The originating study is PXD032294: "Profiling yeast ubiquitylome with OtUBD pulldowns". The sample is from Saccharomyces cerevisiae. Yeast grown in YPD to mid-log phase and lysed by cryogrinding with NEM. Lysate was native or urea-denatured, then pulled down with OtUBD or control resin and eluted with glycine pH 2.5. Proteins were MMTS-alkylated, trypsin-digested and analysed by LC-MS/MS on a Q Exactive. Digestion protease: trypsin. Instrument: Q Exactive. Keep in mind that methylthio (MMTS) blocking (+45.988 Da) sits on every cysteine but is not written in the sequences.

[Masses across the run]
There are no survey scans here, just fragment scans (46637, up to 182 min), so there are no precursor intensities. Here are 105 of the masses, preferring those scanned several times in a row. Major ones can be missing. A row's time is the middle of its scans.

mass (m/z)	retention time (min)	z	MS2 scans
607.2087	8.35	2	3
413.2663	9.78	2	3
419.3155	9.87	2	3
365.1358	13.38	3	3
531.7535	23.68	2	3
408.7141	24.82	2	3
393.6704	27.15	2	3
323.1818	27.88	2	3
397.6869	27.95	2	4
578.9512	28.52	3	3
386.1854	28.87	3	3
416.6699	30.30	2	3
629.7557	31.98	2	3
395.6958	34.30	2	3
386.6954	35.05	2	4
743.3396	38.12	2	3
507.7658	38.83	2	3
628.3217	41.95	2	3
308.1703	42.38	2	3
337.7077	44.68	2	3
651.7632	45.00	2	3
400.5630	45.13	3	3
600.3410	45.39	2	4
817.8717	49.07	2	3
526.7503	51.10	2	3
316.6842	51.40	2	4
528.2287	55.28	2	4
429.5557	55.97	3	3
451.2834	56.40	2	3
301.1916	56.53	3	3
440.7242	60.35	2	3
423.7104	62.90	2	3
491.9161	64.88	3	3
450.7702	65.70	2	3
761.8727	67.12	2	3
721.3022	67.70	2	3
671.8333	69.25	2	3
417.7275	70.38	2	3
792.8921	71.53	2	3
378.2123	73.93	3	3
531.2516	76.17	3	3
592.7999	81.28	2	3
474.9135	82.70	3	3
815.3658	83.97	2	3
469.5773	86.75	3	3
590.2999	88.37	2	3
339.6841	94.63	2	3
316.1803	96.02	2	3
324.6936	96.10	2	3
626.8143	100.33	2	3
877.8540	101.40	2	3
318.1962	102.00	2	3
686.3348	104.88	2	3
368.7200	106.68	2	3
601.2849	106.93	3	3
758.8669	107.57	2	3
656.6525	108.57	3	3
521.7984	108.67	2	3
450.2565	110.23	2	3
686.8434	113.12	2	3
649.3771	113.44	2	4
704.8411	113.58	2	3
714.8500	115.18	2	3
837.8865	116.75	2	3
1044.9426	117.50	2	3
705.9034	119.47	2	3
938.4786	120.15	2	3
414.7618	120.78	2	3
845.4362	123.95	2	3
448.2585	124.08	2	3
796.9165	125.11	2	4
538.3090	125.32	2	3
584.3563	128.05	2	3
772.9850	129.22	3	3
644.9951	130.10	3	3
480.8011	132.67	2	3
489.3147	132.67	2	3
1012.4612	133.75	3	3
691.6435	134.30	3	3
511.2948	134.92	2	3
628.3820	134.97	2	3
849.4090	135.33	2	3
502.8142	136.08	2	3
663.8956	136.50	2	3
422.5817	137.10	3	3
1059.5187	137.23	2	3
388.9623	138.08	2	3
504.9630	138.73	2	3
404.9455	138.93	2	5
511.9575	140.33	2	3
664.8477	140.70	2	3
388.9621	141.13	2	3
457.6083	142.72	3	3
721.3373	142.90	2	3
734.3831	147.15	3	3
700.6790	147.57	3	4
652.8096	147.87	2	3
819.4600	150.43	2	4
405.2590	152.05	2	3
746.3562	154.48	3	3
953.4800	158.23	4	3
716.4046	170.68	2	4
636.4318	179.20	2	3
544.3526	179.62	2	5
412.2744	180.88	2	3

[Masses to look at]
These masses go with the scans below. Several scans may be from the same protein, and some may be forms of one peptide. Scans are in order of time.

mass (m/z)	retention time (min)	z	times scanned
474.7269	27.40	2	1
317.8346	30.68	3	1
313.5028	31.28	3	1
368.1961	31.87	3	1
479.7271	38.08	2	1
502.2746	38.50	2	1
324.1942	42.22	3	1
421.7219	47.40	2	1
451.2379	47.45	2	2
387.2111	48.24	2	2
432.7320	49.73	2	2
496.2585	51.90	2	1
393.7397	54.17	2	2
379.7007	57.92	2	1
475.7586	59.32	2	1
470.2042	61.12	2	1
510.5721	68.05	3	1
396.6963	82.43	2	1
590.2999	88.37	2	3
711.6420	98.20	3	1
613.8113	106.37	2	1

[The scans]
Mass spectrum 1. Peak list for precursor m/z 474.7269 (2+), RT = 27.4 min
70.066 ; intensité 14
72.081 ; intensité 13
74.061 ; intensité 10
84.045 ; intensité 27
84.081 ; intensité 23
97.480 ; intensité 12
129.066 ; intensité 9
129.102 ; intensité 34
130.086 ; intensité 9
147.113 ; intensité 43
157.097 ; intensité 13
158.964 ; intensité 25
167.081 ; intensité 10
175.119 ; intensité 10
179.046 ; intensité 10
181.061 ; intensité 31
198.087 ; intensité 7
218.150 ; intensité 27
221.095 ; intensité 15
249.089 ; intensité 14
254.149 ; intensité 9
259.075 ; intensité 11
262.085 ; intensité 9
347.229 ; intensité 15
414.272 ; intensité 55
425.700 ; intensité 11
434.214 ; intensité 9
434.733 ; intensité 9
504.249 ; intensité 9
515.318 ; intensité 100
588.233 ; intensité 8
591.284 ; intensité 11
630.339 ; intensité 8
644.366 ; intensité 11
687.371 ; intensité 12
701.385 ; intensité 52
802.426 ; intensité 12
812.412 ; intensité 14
Interpretation: NM[+15.9949]GDPATVK - very high, 99%
Source protein: Nicotinate phosphoribosyltransferase (NPT1, P39683)
Peak assignments: 147.113 (y1), 347.229 (y3), 515.318 (y5), 630.339 (y6), 687.371 (y7), 262.085 (b2), 129.102 (y1-H2O), 130.086 (y1-NH3), 198.087 (b2-CH4SO), 70.066 (Imm-P), 72.081 (Imm-V), 74.061 (Imm-T), 84.081 (Imm-K-NH3)

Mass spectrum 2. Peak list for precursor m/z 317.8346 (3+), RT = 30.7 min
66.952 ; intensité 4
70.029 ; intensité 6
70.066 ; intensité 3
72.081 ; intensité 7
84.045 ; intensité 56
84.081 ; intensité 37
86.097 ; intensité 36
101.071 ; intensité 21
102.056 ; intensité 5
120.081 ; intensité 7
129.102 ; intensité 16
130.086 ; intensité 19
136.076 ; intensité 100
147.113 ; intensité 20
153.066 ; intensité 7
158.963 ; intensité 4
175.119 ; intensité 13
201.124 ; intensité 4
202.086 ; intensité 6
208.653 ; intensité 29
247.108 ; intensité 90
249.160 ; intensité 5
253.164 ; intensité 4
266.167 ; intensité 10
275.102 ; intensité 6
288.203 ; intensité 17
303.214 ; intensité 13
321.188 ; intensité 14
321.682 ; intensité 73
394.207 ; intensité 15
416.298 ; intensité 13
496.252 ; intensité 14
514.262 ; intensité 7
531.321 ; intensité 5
Interpretation: EYQDLRK - high, 95%
Source protein: Eukaryotic translation initiation factor 3 subunit J (HCR1, Q05775)
Peak assignments: 147.113 (y1), 303.214 (y2), 416.298 (y3), 208.653 (y3++), 531.321 (y4), 266.167 (y4++), 129.102 (y1-H2O), 130.086 (y1-NH3), 321.188 (y5-H2O++), 321.682 (y5-NH3++), 275.102 (b2-H2O), 102.056 (a1), 84.045 (Imm-E-H2O), 84.081 (Imm-K-NH3), 86.097 (Imm-L/I), 101.071 (Imm-Q), 136.076 (Imm-Y)

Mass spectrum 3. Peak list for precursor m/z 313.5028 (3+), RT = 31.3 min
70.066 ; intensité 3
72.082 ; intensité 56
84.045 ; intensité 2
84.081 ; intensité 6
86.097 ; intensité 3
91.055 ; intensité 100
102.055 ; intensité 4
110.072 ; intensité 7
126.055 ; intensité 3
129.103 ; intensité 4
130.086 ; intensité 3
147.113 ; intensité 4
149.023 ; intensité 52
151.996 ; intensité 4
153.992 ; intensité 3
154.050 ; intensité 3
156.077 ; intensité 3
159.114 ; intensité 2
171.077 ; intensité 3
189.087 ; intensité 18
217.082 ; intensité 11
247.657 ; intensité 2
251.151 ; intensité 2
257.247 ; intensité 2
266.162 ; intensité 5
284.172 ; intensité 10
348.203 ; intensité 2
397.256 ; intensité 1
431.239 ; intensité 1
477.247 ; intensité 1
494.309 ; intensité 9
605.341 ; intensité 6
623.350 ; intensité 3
Interpretation: VSEEPIHK - very high, 99%
Source protein: Eukaryotic translation initiation factor 3 subunit I (TIF34, P40217)
Peak assignments: 147.113 (y1), 284.172 (y2), 397.256 (y3), 494.309 (y4), 247.657 (y4++), 623.350 (y5), 129.103 (y1-H2O), 130.086 (y1-NH3), 266.162 (y2-H2O), 605.341 (y5-H2O), 159.114 (a2), 348.203 (PIH internal), 477.247 (EPIH internal), 70.066 (Imm-P), 72.082 (Imm-V), 84.045 (Imm-E-H2O), 84.081 (Imm-K-NH3), 86.097 (Imm-L/I), 102.055 (Imm-E), 110.072 (Imm-H)

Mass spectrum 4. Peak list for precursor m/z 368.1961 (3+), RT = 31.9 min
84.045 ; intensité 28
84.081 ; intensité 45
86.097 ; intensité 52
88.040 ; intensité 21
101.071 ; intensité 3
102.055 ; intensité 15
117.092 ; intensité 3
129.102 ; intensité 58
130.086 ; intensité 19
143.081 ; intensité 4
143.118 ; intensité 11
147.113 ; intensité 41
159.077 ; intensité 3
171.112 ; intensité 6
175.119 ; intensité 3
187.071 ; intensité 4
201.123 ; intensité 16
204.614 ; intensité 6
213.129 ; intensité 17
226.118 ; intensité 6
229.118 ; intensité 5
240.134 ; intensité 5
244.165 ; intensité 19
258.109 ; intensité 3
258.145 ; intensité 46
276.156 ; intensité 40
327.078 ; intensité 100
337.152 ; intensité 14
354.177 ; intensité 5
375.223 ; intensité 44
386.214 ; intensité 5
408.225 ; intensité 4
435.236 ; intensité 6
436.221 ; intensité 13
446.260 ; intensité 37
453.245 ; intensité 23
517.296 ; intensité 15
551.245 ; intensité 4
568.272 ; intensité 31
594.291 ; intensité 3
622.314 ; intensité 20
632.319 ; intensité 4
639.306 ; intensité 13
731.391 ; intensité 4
Interpretation: ENKVDAAVEK - very high, 99%
Source protein: Eukaryotic translation initiation factor 4B (TIF3, P34167)
Peak assignments: 147.113 (y1), 276.156 (y2), 375.223 (y3), 446.260 (y4), 517.296 (y5), 632.319 (y6), 731.391 (y7), 129.102 (y1-H2O), 130.086 (y1-NH3), 258.145 (y2-H2O), 354.177 (b3-H2O), 453.245 (b4-H2O), 568.272 (b5-H2O), 639.306 (b6-H2O), 102.055 (a1), 143.081 (AA internal), 143.118 (AV-CO internal), 159.077 (DA-CO internal), 171.112 (AV internal), 187.071 (DA internal), 201.123 (VE-CO internal), 229.118 (VE internal), 258.109 (DAA internal), 84.045 (Imm-E-H2O), 84.081 (Imm-K-NH3), 88.040 (Imm-D)

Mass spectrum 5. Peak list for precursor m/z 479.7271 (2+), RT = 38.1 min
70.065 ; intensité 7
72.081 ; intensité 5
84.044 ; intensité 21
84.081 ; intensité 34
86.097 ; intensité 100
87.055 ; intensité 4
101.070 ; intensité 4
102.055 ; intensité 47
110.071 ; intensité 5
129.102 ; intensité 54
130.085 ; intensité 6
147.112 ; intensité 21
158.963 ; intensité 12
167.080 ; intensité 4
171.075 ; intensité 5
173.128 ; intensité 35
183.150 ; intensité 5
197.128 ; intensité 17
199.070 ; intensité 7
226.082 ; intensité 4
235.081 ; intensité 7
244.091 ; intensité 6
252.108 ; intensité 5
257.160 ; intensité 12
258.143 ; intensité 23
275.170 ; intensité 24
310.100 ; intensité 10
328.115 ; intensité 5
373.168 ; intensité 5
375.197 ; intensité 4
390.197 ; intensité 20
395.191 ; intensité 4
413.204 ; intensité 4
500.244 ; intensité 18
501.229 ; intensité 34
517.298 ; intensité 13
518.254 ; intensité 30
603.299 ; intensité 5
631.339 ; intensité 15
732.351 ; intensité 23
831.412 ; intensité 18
Interpretation: [-17.0265]-QSEIQDQK - very high, 99%
Source protein: Repressible acid phosphatase (PHO5, P00635)
Peak assignments: 147.112 (y1), 275.170 (y2), 390.197 (y3), 518.254 (y4), 631.339 (y5), 199.070 (b2), 328.115 (b3), 129.102 (y1-H2O), 130.085 (y1-NH3), 257.160 (y2-H2O), 258.143 (y2-NH3), 373.168 (y3-NH3), 500.244 (y4-H2O), 501.229 (y4-NH3), 310.100 (b3-H2O), 84.044 (a1), 171.075 (a2), 244.091 (QD internal), 84.081 (Imm-K-NH3), 86.097 (Imm-L/I), 101.070 (Imm-Q), 102.055 (Imm-E)

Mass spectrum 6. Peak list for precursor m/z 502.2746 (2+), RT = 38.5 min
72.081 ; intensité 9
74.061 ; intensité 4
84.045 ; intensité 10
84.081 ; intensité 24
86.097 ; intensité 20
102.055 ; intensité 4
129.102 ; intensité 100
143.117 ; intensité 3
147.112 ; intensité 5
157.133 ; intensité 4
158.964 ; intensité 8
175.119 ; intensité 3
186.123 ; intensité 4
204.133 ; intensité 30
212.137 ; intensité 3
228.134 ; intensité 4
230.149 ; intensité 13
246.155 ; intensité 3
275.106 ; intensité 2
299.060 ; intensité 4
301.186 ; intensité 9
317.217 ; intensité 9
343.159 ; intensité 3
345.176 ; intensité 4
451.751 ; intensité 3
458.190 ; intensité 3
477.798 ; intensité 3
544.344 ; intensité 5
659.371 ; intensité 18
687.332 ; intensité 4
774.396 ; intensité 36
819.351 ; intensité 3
Interpretation: TKDN[+0.9840]NLLGK - high, 95%
Source protein: Heat shock protein SSA2 (SSA2, P10592) (or a close relative)
Peak assignments: 147.112 (y1), 204.133 (y2), 317.217 (y3), 544.344 (y5), 659.371 (y6), 774.396 (y7), 451.751 (y8++), 230.149 (b2), 345.176 (b3), 687.332 (b6), 129.102 (y1-H2O), 186.123 (y2-H2O), 212.137 (b2-H2O), 74.061 (a1), 228.134 (NL internal), 343.159 (N[+0.9840]NL internal), 458.190 (DN[+0.9840]NL internal), 84.081 (Imm-K-NH3), 86.097 (Imm-L/I)

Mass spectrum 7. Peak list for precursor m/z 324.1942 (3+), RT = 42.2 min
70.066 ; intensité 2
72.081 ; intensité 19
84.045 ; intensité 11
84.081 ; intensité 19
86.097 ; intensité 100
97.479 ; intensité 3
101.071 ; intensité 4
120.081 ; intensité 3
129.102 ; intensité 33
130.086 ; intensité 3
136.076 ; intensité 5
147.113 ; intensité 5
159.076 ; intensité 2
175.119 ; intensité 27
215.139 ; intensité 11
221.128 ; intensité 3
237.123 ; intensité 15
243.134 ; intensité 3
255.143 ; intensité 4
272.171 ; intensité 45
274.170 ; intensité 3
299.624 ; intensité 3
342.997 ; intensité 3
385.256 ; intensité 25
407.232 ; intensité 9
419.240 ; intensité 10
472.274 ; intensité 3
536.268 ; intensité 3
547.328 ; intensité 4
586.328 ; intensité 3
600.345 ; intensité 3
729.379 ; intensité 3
Interpretation: LKESQLPR - very high, 99%
Source protein: DNA-directed RNA polymerases I, II, and III subunit RPABC1 (RPB5, P20434)
Peak assignments: 175.119 (y1), 272.171 (y2), 385.256 (y3), 600.345 (y5), 729.379 (y6), 255.143 (y2-NH3), 70.066 (Imm-P), 84.045 (Imm-E-H2O), 84.081 (Imm-K-NH3), 86.097 (Imm-L/I), 101.071 (Imm-Q)

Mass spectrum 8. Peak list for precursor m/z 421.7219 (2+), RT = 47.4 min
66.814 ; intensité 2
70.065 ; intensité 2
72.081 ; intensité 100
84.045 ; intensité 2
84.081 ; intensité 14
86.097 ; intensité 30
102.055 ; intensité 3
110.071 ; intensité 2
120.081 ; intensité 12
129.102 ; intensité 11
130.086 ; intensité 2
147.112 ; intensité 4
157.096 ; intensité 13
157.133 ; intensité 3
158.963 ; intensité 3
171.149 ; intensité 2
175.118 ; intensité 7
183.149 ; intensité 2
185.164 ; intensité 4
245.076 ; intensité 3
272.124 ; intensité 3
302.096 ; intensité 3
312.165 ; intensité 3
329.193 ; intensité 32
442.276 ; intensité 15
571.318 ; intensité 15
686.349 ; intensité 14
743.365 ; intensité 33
Interpretation: VGDELPGR - very high, 99%
Source protein: rRNA biogenesis protein RRP5 (RRP5, Q05022)
Peak assignments: 175.118 (y1), 329.193 (y3), 442.276 (y4), 571.318 (y5), 686.349 (y6), 743.365 (y7), 157.096 (b2), 272.124 (b3), 312.165 (y3-NH3), 129.102 (a2), 245.076 (DE internal), 302.096 (GDE internal), 70.065 (Imm-P), 72.081 (Imm-V), 84.045 (Imm-E-H2O), 86.097 (Imm-L/I), 102.055 (Imm-E)

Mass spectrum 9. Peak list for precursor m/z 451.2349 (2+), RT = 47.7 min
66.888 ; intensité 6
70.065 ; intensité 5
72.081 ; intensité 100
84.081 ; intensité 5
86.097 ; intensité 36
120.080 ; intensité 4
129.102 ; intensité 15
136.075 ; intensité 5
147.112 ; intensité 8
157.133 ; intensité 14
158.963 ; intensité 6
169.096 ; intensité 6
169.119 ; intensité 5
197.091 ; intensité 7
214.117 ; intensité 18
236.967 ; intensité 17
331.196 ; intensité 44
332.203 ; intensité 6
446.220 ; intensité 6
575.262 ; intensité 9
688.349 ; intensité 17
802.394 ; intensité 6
Interpretation: VNLEDPSK - very high, 99%
Source protein: Dolichyl-diphosphooligosaccharide--protein glycosyltransferase subunit 3 (OST3, P48439)
Peak assignments: 147.112 (y1), 331.196 (y3), 446.220 (y4), 575.262 (y5), 688.349 (y6), 802.394 (y7), 214.117 (b2), 129.102 (y1-H2O), 197.091 (b2-NH3), 70.065 (Imm-P), 72.081 (Imm-V), 84.081 (Imm-K-NH3), 86.097 (Imm-L/I)

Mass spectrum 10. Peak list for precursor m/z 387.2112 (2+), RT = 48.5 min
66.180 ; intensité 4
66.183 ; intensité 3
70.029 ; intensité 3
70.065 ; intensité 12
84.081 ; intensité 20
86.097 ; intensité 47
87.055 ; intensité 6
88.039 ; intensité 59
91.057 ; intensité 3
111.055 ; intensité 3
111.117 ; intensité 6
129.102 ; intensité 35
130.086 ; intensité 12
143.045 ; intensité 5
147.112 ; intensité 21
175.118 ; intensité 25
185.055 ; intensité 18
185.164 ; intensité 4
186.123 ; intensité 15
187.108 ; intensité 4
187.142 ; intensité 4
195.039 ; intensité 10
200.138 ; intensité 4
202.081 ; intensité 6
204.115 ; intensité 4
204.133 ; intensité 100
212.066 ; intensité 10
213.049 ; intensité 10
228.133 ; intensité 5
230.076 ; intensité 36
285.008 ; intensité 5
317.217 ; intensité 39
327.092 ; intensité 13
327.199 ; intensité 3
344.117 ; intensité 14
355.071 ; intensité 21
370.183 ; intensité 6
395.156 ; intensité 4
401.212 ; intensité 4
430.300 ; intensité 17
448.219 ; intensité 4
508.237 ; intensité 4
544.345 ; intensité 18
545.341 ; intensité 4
Relative to scan 6, the neutral mass is about 230.13 Da lighter. Shared peaks include that scan's y1, y2, y3 and y5.
Interpretation: DNNLLGK - very high, 99%
Source protein: Heat shock protein SSA2 (SSA2, P10592) (or a close relative)
Peak assignments: 147.112 (y1), 204.133 (y2), 317.217 (y3), 430.300 (y4), 544.345 (y5), 230.076 (b2), 344.117 (b3), 129.102 (y1-H2O), 130.086 (y1-NH3), 186.123 (y2-H2O), 187.108 (y2-NH3), 212.066 (b2-H2O), 213.049 (b2-NH3), 327.092 (b3-NH3), 88.039 (a1), 202.081 (a2), 200.138 (NL-CO internal), 228.133 (NL internal), 84.081 (Imm-K-NH3), 86.097 (Imm-L/I), 87.055 (Imm-N)

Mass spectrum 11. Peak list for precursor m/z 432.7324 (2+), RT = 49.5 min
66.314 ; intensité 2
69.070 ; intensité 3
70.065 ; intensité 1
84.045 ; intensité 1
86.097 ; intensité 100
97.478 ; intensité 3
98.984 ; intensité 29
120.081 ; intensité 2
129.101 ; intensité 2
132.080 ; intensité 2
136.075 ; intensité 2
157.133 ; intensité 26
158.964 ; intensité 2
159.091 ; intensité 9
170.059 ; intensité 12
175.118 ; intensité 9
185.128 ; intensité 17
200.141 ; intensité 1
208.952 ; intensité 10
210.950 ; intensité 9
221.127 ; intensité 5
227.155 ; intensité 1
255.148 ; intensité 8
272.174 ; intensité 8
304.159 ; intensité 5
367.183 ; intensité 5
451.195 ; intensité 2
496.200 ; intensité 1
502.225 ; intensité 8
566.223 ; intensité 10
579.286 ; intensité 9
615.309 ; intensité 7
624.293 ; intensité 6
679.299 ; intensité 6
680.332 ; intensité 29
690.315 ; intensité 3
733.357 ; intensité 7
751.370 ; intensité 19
Interpretation: IATFQER - very high, 99%
Source protein: Glyceraldehyde-3-phosphate dehydrogenase 2 (TDH2, P00358)
Peak assignments: 175.118 (y1), 304.159 (y2), 579.286 (y4), 680.332 (y5), 751.370 (y6), 185.128 (b2), 733.357 (y6-H2O), 367.183 (y6-H2O++), 157.133 (a2), 84.045 (Imm-E-H2O), 86.097 (Imm-L/I), 120.081 (Imm-F)

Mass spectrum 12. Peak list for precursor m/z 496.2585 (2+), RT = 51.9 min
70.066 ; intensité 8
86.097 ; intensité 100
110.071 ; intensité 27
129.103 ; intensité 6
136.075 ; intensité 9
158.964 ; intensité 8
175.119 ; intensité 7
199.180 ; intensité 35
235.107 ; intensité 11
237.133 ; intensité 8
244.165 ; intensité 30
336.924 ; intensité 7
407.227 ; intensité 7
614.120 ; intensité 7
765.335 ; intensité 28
Interpretation: IINDEYPK - moderate, 75% / something else - very low, 25%
Source protein: Protein GIR2 (GIR2, Q03768), if the peptide is right
Peak assignments: 244.165 (y2), 407.227 (y3), 765.335 (y6), 129.103 (y1-H2O), 199.180 (a2), 70.066 (Imm-P), 86.097 (Imm-L/I), 136.075 (Imm-Y)

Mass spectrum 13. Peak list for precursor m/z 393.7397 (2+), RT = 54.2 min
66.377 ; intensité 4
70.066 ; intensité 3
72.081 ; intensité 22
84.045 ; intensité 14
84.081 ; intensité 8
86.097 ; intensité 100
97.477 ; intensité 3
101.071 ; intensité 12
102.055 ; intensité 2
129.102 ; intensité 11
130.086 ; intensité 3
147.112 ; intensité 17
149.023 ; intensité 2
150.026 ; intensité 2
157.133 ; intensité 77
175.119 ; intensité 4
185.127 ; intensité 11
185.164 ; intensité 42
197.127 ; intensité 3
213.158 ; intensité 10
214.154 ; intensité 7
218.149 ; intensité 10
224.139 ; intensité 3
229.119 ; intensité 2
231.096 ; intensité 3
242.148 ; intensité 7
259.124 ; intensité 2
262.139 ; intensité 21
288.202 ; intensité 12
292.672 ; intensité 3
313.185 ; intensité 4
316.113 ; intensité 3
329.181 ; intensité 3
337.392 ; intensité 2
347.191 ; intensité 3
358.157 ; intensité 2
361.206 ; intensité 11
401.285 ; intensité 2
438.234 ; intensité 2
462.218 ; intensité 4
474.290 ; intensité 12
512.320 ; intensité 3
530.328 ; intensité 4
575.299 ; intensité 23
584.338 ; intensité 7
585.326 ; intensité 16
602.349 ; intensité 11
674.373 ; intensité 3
Interpretation: AIQIVDK - very high, 99%
Source protein: Glucose-6-phosphate 1-epimerase (YMR099C, Q03161)
Peak assignments: 147.112 (y1), 262.139 (y2), 361.206 (y3), 474.290 (y4), 602.349 (y5), 185.127 (b2), 313.185 (b3), 129.102 (y1-H2O), 130.086 (y1-NH3), 584.338 (y5-H2O), 585.326 (y5-NH3), 292.672 (y5-H2O++), 157.133 (a2), 185.164 (IV-CO internal), 213.158 (IV internal), 214.154 (IQ-CO internal), 242.148 (IQ internal), 72.081 (Imm-V), 84.045 (Imm-Q-NH3), 84.081 (Imm-K-NH3), 86.097 (Imm-L/I), 101.071 (Imm-Q)

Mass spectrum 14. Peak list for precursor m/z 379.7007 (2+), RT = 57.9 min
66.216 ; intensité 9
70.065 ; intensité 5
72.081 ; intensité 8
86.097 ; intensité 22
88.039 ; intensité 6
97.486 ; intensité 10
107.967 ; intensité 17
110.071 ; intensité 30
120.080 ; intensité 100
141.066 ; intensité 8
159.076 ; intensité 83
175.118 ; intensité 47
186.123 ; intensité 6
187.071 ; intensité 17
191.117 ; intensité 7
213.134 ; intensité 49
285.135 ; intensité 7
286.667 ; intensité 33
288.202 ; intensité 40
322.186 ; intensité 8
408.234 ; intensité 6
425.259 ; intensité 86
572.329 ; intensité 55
Interpretation: not identified

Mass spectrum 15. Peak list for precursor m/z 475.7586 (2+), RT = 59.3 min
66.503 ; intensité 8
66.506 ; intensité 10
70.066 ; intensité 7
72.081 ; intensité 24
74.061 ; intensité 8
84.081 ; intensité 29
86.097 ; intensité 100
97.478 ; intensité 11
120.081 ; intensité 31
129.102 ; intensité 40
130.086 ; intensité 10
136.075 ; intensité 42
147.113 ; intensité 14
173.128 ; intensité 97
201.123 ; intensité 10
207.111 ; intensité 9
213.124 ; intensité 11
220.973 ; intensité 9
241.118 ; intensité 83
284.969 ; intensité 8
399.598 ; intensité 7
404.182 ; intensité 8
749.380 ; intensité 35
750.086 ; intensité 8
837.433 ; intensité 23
Interpretation: not identified

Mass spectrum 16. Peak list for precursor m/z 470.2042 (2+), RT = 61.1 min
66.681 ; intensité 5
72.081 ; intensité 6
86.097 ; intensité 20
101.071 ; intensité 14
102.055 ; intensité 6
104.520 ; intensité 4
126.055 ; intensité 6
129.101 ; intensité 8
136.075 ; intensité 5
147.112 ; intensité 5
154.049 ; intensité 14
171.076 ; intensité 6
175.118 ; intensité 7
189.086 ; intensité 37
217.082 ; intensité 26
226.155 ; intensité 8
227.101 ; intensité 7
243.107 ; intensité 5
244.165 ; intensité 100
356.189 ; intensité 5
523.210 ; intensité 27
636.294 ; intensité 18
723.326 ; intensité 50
Interpretation: SESLCQAR - very high, 99%
Source protein: Serine hydroxymethyltransferase, mitochondrial (SHM1, P37292)
Peak assignments: 175.118 (y1), 523.210 (y4), 636.294 (y5), 723.326 (y6), 217.082 (b2), 189.086 (a2), 86.097 (Imm-L/I), 101.071 (Imm-Q), 102.055 (Imm-E)

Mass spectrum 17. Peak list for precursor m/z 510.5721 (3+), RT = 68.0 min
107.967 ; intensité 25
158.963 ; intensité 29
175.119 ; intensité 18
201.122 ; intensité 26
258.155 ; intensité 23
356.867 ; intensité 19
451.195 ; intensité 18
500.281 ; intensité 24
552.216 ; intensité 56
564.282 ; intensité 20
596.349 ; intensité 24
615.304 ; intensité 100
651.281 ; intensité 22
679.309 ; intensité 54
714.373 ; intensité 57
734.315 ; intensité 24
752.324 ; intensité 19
Interpretation: DNAHNVTVDLEM[+15.9949]R - very high, 99%
Source protein: Nucleosome assembly protein (NAP1, P25293)
Peak assignments: 175.119 (y1), 451.195 (y3), 564.282 (y4), 679.309 (y5), 615.304 (y10++), 552.216 (b5), 651.281 (b6), 752.324 (b7), 258.155 (y2-CH4SO), 500.281 (y4-CH4SO), 714.373 (y6-CH4SO), 734.315 (b7-H2O), 201.122 (VT internal)

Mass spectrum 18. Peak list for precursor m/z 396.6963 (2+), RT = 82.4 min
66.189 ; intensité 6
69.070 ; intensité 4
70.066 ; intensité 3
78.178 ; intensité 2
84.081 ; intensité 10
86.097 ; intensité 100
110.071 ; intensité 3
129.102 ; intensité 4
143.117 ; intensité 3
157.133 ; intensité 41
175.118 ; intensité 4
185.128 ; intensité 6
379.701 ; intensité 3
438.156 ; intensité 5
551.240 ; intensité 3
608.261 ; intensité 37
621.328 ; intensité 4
Interpretation: ALGINCR - high, 95%
Source protein: Dihydroxyacetone kinase 1 (DAK1, P54838)
Peak assignments: 175.118 (y1), 438.156 (y3), 551.240 (y4), 608.261 (y5), 185.128 (b2), 157.133 (a2), 86.097 (Imm-L/I)

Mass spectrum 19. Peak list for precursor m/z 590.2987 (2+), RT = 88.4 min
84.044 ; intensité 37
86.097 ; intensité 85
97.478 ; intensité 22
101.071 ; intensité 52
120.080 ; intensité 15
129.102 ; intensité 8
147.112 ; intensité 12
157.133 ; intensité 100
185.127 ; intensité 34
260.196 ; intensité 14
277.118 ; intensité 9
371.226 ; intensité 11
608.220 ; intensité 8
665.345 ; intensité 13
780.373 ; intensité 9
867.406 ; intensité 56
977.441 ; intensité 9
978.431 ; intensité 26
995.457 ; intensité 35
Interpretation: ALQSDFEEIK - very high, 99%
Source protein: Dihydroxyacetone kinase 1 (DAK1, P54838)
Peak assignments: 147.112 (y1), 260.196 (y2), 665.345 (y5), 780.373 (y6), 867.406 (y7), 995.457 (y8), 185.127 (b2), 129.102 (y1-H2O), 371.226 (y3-H2O), 978.431 (y8-NH3), 157.133 (a2), 277.118 (FE internal), 84.044 (Imm-E-H2O), 86.097 (Imm-L/I), 101.071 (Imm-Q), 120.080 (Imm-F)

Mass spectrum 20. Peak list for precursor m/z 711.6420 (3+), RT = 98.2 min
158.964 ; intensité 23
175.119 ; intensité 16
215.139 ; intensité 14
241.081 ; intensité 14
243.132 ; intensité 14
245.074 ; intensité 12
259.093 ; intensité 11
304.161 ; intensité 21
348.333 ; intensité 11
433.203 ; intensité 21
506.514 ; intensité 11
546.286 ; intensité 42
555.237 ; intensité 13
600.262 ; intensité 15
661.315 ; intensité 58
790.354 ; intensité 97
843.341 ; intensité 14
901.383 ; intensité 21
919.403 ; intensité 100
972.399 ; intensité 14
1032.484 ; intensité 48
Interpretation: IQNEDQDEELEEDLEER - very high, 99%
Source protein: Nucleosome assembly protein (NAP1, P25293)
Peak assignments: 175.119 (y1), 304.161 (y2), 433.203 (y3), 546.286 (y4), 661.315 (y5), 790.354 (y6), 919.403 (y7), 1032.484 (y8), 600.262 (b5), 843.341 (b7), 972.399 (b8), 901.383 (y7-H2O), 215.139 (EL-CO internal), 241.081 (EE-H2O internal), 243.132 (EL internal), 245.074 (ED internal), 259.093 (EE internal)

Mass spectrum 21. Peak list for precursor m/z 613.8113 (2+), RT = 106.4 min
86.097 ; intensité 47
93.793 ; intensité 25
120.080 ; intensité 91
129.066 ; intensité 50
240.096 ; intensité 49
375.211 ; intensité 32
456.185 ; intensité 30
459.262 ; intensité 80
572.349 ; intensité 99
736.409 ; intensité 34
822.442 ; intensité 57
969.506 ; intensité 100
Interpretation: EQFSYLGNLR - high, 90%
Source protein: Nicotinate phosphoribosyltransferase (NPT1, P39683)
Peak assignments: 459.262 (y4), 572.349 (y5), 822.442 (y7), 969.506 (y8), 240.096 (b2-H2O), 86.097 (Imm-L/I), 120.080 (Imm-F)

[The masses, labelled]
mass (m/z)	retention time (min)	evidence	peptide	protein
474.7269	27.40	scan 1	NM[+15.9949]GDPATVK	NPT1
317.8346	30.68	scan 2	EYQDLRK	HCR1
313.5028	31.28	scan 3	VSEEPIHK	TIF34
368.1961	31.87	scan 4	ENKVDAAVEK	TIF3
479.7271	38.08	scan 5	[-17.0265]-QSEIQDQK	PHO5
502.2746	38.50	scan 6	TKDN[+0.9840]NLLGK	SSA2 (or a close relative)
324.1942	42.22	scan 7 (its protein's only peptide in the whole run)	LKESQLPR	RPB5 (rests on one peptide)
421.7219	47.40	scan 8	VGDELPGR	RRP5
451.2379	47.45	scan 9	VNLEDPSK	OST3
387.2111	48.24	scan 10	DNNLLGK	SSA2 (or a close relative)
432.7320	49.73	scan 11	IATFQER	TDH2
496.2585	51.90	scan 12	IINDEYPK (uncertain)	GIR2, if the peptide is right
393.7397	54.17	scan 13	AIQIVDK	YMR099C
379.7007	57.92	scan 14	unknown	-
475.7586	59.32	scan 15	unknown	-
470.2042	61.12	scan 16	SESLCQAR	SHM1
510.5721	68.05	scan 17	DNAHNVTVDLEM[+15.9949]R	NAP1
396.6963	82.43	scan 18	ALGINCR	DAK1
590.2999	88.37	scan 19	ALQSDFEEIK	DAK1
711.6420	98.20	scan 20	IQNEDQDEELEEDLEER	NAP1
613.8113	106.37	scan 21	EQFSYLGNLR	NPT1

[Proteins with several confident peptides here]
- Scans 1 and 21: 2 peptides of Nicotinate phosphoribosyltransferase (NPT1, P39683). These scans cover residues 55-64 and 398-406 of its 429 residues.
- Scans 6 and 10: 2 peptides of Heat shock protein SSA2 (SSA2, P10592). These scans cover residues 447-455 of its 639 residues. Each could also come from a close relative.
- Scans 17 and 20: 2 peptides of Nucleosome assembly protein (NAP1, P25293). These scans cover residues 278-290 and 321-337 of its 417 residues.
- Scans 18 and 19: 2 peptides of Dihydroxyacetone kinase 1 (DAK1, P54838). These scans cover residues 121-127 and 329-338 of its 584 residues.